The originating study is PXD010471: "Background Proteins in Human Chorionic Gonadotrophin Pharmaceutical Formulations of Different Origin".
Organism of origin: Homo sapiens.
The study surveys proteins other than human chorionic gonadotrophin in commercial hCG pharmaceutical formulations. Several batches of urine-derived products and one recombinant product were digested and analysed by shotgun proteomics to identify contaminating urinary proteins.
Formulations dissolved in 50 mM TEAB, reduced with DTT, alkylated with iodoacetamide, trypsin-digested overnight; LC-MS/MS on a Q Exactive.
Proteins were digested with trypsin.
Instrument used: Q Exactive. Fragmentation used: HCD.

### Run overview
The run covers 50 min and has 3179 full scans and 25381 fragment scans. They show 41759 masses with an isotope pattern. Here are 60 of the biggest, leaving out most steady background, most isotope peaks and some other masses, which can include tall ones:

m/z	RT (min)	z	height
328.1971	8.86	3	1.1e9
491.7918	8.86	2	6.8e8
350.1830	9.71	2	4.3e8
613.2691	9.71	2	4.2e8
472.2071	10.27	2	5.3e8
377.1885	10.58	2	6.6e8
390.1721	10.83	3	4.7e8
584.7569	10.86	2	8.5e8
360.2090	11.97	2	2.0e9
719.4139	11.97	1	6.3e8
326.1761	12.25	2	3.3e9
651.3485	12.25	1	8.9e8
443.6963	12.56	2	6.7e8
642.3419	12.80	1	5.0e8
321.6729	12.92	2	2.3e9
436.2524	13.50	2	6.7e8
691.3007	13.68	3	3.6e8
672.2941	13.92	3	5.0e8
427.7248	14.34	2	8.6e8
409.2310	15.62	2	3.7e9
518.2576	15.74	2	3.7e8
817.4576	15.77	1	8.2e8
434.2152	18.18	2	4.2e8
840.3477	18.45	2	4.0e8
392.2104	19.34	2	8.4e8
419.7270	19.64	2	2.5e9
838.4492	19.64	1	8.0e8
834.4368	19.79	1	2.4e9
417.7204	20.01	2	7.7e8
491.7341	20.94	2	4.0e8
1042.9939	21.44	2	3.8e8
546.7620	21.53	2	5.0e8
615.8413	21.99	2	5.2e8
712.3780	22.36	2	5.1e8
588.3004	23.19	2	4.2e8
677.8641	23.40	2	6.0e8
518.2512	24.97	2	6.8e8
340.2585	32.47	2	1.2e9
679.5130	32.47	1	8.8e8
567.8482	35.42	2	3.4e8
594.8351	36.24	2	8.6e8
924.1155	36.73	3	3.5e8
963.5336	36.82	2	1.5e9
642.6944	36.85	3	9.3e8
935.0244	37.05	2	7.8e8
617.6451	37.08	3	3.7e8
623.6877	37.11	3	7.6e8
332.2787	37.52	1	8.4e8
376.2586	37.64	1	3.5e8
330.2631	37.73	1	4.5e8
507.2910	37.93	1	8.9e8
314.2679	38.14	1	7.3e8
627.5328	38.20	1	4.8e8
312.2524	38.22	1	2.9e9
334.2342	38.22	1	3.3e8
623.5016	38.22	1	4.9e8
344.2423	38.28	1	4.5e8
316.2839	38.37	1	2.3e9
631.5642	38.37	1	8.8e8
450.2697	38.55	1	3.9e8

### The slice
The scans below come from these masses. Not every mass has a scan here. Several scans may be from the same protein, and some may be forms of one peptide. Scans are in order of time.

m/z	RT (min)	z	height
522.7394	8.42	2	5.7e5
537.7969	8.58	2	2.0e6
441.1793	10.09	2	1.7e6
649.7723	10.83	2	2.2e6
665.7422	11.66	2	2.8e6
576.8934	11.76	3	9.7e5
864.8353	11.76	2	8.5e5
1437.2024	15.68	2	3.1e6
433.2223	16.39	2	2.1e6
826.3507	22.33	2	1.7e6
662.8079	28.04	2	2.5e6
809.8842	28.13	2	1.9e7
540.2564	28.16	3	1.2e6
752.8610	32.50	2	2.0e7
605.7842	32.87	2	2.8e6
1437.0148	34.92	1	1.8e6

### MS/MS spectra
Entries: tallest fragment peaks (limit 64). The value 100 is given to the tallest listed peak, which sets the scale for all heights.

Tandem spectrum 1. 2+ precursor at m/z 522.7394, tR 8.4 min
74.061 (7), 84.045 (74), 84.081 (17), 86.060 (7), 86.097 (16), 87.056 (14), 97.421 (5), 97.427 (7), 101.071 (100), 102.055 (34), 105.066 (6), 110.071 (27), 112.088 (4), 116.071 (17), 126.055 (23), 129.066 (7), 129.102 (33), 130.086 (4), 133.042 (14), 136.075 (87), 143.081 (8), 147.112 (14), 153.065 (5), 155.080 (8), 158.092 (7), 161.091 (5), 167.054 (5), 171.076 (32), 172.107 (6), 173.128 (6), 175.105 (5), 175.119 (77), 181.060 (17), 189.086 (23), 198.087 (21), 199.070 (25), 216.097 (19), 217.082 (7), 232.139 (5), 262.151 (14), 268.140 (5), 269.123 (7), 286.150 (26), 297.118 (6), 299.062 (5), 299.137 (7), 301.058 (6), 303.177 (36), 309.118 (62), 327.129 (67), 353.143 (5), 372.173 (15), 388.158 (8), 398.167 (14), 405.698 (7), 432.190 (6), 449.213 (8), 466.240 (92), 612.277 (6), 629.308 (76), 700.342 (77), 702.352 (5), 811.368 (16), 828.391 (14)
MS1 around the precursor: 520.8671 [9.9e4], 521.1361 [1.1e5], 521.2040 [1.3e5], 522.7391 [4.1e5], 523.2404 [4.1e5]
Interpreted peaks:
mz,ion
101.071,immonium Q
466.240,y3
136.075,immonium Y
700.342,y5
175.119,y1
629.308,y4
84.045,immonium E-H2O
327.129,b3-H2O
303.177,y2
102.055,a1
286.150,y2-NH3
199.070,b2-H2O
189.086,a2
198.087,internal SQ-H2O
216.097,internal SQ
811.368,y6-NH3
828.391,y6
398.167,b4-H2O
449.213,y3-NH3
217.082,b2
158.092,y1-NH3
612.277,y4-NH3
112.088,immonium R-NH3
Interpretation: ESQAYYQR
Confidence in the match: firm, 98%
Other candidates: nothing close
From: Major prion protein (PRNP, P04156)

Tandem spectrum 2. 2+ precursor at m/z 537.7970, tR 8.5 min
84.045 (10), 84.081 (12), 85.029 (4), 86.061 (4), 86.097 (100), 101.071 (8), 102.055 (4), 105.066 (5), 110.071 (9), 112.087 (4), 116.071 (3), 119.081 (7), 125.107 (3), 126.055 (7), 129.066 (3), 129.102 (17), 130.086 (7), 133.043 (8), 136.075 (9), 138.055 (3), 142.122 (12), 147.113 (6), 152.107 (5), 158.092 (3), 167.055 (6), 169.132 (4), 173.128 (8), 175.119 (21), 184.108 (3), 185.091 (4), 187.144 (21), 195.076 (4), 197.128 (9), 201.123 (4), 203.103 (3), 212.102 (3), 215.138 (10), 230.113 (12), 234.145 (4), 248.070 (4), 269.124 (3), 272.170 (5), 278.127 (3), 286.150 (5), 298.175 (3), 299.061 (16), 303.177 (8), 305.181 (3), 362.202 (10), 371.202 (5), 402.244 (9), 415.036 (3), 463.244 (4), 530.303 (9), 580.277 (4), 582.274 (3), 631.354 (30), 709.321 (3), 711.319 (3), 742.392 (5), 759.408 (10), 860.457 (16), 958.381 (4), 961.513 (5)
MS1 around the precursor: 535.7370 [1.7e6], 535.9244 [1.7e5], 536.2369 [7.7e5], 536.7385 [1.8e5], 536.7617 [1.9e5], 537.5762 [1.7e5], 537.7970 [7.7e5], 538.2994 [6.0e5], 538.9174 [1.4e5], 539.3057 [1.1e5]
Interpreted peaks:
mz,ion
86.097,immonium L/I
631.354,y5
175.119,y1
187.144,a2
860.457,y7
230.113,internal TQ
84.045,immonium Q-NH3
215.138,b2
759.408,y6
197.128,b2-H2O
402.244,y3
530.303,y4
303.177,y2
101.071,immonium Q
286.150,y2-NH3
371.202,y6-H2O(2+)
961.513,y8
185.091,internal TT-H2O
112.087,immonium R-NH3
298.175,b3-H2O
203.103,internal TT
158.092,y1-NH3
212.102,internal TQ-H2O
Interpretation: LTTQTQVQR
Confidence in the match: firm, 99%
Other candidates: nothing close
From: Cysteine-rich secretory protein 3 (CRISP3, P54108)

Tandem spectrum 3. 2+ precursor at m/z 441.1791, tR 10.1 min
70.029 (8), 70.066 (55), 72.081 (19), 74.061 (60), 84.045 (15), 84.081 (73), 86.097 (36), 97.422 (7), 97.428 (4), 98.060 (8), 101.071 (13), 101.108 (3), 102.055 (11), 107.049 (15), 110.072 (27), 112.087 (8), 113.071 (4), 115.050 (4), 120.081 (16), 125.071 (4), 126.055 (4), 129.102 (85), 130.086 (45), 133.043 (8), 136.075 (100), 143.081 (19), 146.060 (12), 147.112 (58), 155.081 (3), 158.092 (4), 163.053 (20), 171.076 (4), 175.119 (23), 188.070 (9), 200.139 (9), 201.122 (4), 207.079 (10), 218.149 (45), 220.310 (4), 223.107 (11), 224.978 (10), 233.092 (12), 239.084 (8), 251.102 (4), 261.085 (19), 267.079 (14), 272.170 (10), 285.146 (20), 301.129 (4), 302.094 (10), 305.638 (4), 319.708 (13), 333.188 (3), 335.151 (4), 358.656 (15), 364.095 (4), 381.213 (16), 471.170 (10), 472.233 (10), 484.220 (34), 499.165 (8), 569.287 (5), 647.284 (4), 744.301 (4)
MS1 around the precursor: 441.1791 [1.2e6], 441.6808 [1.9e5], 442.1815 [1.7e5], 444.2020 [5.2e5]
Interpreted peaks:
mz,ion
136.075,immonium Y
129.102,y1-H2O
84.081,immonium K-NH3
147.112,y1
218.149,y2
130.086,y1-NH3
484.220,y4
381.213,y3
358.656,y6-H2O(2+)
207.079,a2
200.139,y2-H2O
171.076,b2-CH4SO
647.284,y5
201.122,y2-NH3
101.108,immonium K
Interpretation: M[Oxidation]SYCYAK
Confidence in the match: firm, 99%
Other candidates: nothing close
From: Fibrillin-1 (FBN1, P35555)

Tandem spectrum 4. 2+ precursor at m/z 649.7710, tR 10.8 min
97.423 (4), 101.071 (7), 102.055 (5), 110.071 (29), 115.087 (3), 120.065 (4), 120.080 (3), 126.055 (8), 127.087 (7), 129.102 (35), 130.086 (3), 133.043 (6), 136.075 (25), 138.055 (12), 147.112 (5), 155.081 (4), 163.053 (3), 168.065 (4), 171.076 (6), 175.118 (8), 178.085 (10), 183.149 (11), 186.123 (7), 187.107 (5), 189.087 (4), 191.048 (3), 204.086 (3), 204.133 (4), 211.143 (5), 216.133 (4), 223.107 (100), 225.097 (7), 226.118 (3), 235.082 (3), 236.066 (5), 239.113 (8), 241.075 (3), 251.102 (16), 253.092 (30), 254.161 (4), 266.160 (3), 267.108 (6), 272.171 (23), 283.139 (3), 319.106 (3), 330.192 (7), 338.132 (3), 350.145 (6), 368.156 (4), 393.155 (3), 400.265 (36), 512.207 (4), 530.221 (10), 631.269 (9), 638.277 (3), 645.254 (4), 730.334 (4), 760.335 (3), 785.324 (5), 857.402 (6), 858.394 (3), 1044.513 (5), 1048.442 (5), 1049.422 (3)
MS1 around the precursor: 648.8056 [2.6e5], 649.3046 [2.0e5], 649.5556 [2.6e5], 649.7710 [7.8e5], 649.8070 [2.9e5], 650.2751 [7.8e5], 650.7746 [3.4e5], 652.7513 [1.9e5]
Interpreted peaks: no ion series assigned
Interpretation: unidentified

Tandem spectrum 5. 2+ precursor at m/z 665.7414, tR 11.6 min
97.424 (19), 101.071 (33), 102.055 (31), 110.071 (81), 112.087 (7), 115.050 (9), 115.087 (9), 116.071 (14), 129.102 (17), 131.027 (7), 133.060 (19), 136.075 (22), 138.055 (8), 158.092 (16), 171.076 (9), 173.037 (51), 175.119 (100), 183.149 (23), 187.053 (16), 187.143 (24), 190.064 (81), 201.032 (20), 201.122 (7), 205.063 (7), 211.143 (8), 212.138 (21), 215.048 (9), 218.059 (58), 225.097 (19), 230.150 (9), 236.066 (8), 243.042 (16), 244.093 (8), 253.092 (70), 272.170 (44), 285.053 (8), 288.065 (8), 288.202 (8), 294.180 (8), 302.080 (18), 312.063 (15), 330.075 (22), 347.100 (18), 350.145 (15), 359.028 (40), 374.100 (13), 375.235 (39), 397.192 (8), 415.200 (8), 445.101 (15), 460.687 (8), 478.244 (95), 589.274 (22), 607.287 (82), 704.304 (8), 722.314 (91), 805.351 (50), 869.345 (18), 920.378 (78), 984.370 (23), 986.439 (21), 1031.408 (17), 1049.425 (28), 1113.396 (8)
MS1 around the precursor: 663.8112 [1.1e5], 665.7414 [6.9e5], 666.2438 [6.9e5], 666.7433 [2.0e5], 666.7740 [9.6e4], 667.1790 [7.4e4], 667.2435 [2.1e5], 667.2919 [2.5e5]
Interpreted peaks:
mz,ion
175.119,y1
478.244,y4
722.314,y6
607.287,y5
190.064,a2
920.378,y8-CH4SO
218.059,b2
805.351,y7-CH4SO
375.235,y3
102.055,immonium E
1049.425,y9-CH4SO
984.370,y8
589.274,y5-H2O
330.075,b3-NH3
201.032,b2-NH3
869.345,y7
347.100,b3
158.092,y1-NH3
445.101,b4-NH3
704.304,y6-H2O
288.202,y2
112.087,immonium R-NH3
201.122,internal SI
Interpretation: NCEDM[Oxidation]DECSIR
Confidence in the match: firm, 99%
Other candidates: nothing close
From: Fibrillin-1 (FBN1, P35555)

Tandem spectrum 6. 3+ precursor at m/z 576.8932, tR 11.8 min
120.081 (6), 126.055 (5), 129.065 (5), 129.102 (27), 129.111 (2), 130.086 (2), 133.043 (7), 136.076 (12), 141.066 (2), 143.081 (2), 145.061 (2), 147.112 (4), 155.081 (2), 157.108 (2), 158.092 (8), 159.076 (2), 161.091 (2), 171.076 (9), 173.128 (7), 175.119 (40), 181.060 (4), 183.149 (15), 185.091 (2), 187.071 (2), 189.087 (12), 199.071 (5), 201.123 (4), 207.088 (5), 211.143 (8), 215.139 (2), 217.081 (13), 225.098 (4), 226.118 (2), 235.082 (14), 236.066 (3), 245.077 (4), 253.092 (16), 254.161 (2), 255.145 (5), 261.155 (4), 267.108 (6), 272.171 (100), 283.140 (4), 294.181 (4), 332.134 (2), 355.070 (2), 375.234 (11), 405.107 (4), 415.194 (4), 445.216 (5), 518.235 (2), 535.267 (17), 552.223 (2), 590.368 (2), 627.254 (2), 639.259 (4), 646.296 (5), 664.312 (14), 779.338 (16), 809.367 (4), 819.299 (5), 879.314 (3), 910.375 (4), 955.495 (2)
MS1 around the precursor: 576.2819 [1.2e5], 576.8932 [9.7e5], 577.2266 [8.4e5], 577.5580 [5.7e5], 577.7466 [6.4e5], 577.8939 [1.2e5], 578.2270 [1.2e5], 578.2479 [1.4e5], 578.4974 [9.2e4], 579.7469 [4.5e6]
Interpreted peaks:
mz,ion
175.119,y1
535.267,y4
779.338,y6
664.312,y5
375.234,y3
158.092,y1-NH3
133.043,immonium C(cam)
819.299,b7
646.296,y5-H2O
910.375,y7
405.107,internal C[Carbamidomethyl]ED
283.140,b3-H2O
415.194,b4
157.108,y1-H2O
145.061,a2
518.235,y4-NH3
Interpretation: DGKNC[Carbamidomethyl]EDMDEC[Carbamidomethyl]SIR
Confidence in the match: firm, 99%
Other candidates: nothing close
From: Fibrillin-1 (FBN1, P35555)

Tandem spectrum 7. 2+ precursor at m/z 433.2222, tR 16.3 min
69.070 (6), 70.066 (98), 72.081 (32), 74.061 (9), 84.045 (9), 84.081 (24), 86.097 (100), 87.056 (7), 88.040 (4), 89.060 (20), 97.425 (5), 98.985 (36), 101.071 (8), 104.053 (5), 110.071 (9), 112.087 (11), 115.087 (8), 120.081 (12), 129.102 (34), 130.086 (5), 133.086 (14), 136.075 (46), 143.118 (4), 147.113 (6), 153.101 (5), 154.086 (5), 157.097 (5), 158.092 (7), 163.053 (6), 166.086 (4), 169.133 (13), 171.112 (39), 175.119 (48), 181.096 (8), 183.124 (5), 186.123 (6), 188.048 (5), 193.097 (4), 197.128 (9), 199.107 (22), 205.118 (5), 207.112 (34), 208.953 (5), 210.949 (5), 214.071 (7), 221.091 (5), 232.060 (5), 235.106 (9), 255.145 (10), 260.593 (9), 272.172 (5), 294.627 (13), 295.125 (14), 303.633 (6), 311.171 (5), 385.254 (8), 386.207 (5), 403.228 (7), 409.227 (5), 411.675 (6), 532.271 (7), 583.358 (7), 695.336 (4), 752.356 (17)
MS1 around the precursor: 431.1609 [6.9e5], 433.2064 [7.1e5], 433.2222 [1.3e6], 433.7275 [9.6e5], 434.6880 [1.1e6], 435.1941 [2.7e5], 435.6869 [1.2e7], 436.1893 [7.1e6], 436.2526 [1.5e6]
Interpreted peaks:
mz,ion
86.097,immonium L/I
175.119,y1
136.075,immonium Y
171.112,b2
752.356,y6
112.087,immonium R-NH3
84.045,immonium E-H2O
403.228,y3
158.092,y1-NH3
532.271,y4
153.101,b2-H2O
695.336,y5
88.040,immonium D
143.118,a2
Interpretation: IGYELDR
Confidence in the match: firm, 99%
Other candidates: nothing close
From: Fibrillin-1 (FBN1, P35555)

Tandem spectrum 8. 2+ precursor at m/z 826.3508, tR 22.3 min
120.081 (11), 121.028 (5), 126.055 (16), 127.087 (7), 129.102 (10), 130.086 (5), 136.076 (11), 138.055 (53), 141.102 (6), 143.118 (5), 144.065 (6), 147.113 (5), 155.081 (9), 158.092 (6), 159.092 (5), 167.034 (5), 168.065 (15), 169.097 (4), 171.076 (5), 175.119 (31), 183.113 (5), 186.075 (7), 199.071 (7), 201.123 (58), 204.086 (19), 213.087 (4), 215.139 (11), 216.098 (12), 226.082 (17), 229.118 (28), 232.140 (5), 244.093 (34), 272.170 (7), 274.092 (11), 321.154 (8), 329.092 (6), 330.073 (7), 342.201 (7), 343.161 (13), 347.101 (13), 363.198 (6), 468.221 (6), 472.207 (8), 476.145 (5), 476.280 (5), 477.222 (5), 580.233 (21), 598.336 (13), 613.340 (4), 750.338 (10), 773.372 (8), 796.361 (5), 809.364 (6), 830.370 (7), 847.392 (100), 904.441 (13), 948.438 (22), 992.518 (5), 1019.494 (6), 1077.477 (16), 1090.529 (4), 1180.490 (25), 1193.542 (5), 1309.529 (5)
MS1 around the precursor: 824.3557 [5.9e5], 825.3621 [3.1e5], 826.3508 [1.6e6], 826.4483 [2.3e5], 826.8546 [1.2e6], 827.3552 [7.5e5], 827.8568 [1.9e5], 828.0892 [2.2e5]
Interpreted peaks:
mz,ion
847.392,y8
201.123,a2
244.093,internal NE
175.119,y1
229.118,b2
1180.490,y11
948.438,y9
580.233,y5
226.082,internal NE-H2O
1077.477,y10
347.101,internal NEC
343.161,b3
216.098,internal NE-CO
750.338,y7
155.081,internal PG
472.207,b4
830.370,y8-NH3
127.087,internal PG-CO
158.092,y1-NH3
329.092,internal NEC-H2O
232.140,y2
1309.529,y12
477.222,y4
476.145,internal NECE
Interpretation: DINECETPGICMNGR
Confidence in the match: firm, 99%
Other candidates: nothing close
From: Fibrillin-1 (FBN1, P35555)

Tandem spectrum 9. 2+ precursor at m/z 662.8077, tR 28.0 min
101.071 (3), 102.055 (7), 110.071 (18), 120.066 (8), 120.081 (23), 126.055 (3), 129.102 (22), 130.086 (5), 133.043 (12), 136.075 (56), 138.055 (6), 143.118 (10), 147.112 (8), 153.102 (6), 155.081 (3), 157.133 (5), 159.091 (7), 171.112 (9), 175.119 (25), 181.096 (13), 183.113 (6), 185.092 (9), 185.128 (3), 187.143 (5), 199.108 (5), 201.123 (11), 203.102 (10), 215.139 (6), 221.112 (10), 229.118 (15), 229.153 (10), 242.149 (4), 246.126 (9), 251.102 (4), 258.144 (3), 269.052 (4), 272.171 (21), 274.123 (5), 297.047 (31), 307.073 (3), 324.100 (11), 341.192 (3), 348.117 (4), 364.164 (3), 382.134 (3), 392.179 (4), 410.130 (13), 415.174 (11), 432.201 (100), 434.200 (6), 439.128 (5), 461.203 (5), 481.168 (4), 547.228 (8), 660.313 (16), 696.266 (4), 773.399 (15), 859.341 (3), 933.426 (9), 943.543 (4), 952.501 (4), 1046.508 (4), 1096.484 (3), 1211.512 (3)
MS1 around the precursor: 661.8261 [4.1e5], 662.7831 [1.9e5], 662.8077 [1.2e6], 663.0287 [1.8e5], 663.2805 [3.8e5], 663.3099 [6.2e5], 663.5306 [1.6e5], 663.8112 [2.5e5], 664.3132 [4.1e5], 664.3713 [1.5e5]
Interpreted peaks:
mz,ion
432.201,y3
136.075,immonium Y
175.119,y1
660.313,y5
773.399,y6
229.118,b2
133.043,immonium C(cam)
415.174,y3-NH3
324.100,internal YC[Carbamidomethyl]
201.123,a2
933.426,y7
246.126,internal C[Carbamidomethyl]I-CO
547.228,y4
274.123,internal C[Carbamidomethyl]I
439.128,internal DYC[Carbamidomethyl]
392.179,b3
1096.484,y8
1211.512,y9
Interpretation: IDYC[Carbamidomethyl]ILDPC[Carbamidomethyl]R
Confidence in the match: firm, 99%
Other candidates: nothing close
From: Delta and Notch-like epidermal growth factor-related receptor (DNER, Q8NFT8)

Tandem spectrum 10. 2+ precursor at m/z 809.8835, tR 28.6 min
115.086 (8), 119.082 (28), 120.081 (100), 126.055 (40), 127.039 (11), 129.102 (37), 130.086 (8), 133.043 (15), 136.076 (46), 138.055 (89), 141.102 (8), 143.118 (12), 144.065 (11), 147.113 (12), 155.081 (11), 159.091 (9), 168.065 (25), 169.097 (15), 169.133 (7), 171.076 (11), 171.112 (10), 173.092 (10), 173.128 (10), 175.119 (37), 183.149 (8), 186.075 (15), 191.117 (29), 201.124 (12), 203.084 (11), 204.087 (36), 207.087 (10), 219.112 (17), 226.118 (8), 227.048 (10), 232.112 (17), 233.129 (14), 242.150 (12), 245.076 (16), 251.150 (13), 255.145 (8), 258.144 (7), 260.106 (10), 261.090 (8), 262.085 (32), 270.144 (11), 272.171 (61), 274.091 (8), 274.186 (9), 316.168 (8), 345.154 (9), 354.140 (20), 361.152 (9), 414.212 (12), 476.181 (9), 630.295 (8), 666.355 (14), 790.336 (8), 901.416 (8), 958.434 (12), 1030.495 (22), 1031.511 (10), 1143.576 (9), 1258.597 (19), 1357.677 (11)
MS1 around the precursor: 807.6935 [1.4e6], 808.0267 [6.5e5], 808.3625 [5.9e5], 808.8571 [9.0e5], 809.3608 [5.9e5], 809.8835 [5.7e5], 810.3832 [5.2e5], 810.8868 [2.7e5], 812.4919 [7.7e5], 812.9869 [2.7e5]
Interpreted peaks:
mz,ion
272.171,y2
175.119,y1
262.085,b2
1030.495,y8
1258.597,y10
133.043,immonium C(cam)
1357.677,y11
476.181,b4
361.152,b3
1143.576,y9
255.145,y2-NH3
Interpretation: TC[Carbamidomethyl]VDINEC[Carbamidomethyl]LLEPR
Confidence in the match: firm, 99%
Other candidates: nothing close
From: Fibrillin-1 (FBN1, P35555)

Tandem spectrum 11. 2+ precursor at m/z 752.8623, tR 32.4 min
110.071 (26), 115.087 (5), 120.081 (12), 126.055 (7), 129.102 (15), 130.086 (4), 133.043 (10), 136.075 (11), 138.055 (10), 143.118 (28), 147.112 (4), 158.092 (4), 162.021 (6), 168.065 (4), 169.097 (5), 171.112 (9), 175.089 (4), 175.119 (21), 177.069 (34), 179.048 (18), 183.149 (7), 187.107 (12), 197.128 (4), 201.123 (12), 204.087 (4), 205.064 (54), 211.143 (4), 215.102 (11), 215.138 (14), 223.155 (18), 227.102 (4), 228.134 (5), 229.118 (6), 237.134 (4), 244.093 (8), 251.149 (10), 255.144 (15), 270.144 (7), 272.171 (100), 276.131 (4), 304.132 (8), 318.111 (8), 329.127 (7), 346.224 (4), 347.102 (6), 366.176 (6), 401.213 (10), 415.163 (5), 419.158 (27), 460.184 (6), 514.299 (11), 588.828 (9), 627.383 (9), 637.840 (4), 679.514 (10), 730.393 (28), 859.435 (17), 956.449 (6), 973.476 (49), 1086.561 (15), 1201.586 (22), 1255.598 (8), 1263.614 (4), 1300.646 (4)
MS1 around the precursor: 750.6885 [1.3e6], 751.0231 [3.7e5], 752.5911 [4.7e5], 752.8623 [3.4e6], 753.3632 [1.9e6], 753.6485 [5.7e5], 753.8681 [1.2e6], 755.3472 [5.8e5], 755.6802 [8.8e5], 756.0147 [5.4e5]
Interpreted peaks:
mz,ion
272.171,y2
205.064,b2
973.476,y8
177.069,a2
730.393,y6
419.158,b4
1201.586,y10
175.119,y1
859.435,y7
1086.561,y9
255.144,y2-NH3
201.123,internal DI-CO
187.107,internal VD-CO
215.102,internal VD
514.299,y4
401.213,y3
627.383,y5
318.111,internal CVD
304.132,b3
244.093,internal NE
229.118,internal DI
347.102,internal NEC
956.449,y8-NH3
460.184,internal INEC
228.134,internal IN
1300.646,y11
227.102,internal EP
158.092,y1-NH3
Interpretation: TCVDINECLLEPR
Confidence in the match: firm, 99%
Other candidates: nothing close
From: Fibrillin-1 (FBN1, P35555)

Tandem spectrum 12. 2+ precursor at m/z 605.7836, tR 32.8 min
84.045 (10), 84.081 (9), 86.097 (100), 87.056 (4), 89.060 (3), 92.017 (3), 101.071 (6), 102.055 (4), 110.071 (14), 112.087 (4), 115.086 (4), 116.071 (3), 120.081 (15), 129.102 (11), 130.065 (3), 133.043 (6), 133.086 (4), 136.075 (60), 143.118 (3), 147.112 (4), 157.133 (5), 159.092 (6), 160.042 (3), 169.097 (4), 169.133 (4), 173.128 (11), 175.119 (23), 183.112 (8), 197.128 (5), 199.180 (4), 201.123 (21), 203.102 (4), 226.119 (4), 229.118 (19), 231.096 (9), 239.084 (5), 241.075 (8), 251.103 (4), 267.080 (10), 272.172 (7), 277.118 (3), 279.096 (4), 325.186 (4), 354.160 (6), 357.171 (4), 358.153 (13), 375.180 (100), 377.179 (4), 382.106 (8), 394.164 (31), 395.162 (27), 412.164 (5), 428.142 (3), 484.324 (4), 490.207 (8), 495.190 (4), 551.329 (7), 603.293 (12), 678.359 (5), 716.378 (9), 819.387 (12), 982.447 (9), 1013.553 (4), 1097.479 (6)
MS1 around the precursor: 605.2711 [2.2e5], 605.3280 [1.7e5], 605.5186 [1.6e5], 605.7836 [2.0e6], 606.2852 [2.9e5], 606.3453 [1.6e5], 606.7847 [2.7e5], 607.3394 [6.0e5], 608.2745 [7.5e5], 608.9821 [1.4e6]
Relative to scan 9, the neutral mass is about 114.05 Da lighter. Recurring here: that scan's b2 and y1. Shifted by that mass: scan 9's y7 to 819.387, y8 to 982.447, y9 to 1097.479.
Interpreted peaks:
mz,ion
375.180,y3
86.097,immonium L/I
136.075,immonium Y
175.119,y1
201.123,a2
229.118,b2
358.153,y3-NH3
819.387,y7
603.293,y5
267.080,internal YC
982.447,y8
716.378,y6
382.106,internal DYC
490.207,y4
1097.479,y9
239.084,internal YC-CO
495.190,b4
251.103,internal DY-CO
357.171,y3-H2O
279.096,internal DY
112.087,immonium R-NH3
Interpretation: IDYCILDPCR
Confidence in the match: firm, 99%
Other candidates: nothing close
From: Delta and Notch-like epidermal growth factor-related receptor (DNER, Q8NFT8)

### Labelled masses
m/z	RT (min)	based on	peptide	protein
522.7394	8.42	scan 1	ESQAYYQR	PRNP
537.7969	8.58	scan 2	LTTQTQVQR	CRISP3
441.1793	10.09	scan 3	M[Oxidation]SYCYAK	FBN1
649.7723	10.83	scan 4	unknown	-
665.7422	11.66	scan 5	NCEDM[Oxidation]DECSIR	FBN1
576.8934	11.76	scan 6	DGKNC[Carbamidomethyl]EDMDEC[Carbamidomethyl]SIR	FBN1
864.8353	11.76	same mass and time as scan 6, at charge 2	DGKNC[Carbamidomethyl]EDMDEC[Carbamidomethyl]SIR	FBN1
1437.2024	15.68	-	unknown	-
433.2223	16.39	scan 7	IGYELDR	FBN1
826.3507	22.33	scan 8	DINECETPGICMNGR	FBN1
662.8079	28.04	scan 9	IDYC[Carbamidomethyl]ILDPC[Carbamidomethyl]R	DNER
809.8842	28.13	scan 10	TC[Carbamidomethyl]VDINEC[Carbamidomethyl]LLEPR	FBN1
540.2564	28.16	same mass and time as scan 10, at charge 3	TC[Carbamidomethyl]VDINEC[Carbamidomethyl]LLEPR	FBN1
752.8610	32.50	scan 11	TCVDINECLLEPR	FBN1
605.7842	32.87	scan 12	IDYCILDPCR	DNER
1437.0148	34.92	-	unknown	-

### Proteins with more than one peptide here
- Scans 3, 5, 6, 7, 8, 10 and 11: 6 peptides of Fibrillin-1 (FBN1, P35555). These scans cover residues 566-579, 613-627, 1474-1480, 1970-1982 and 2058-2064 of its 2871 residues.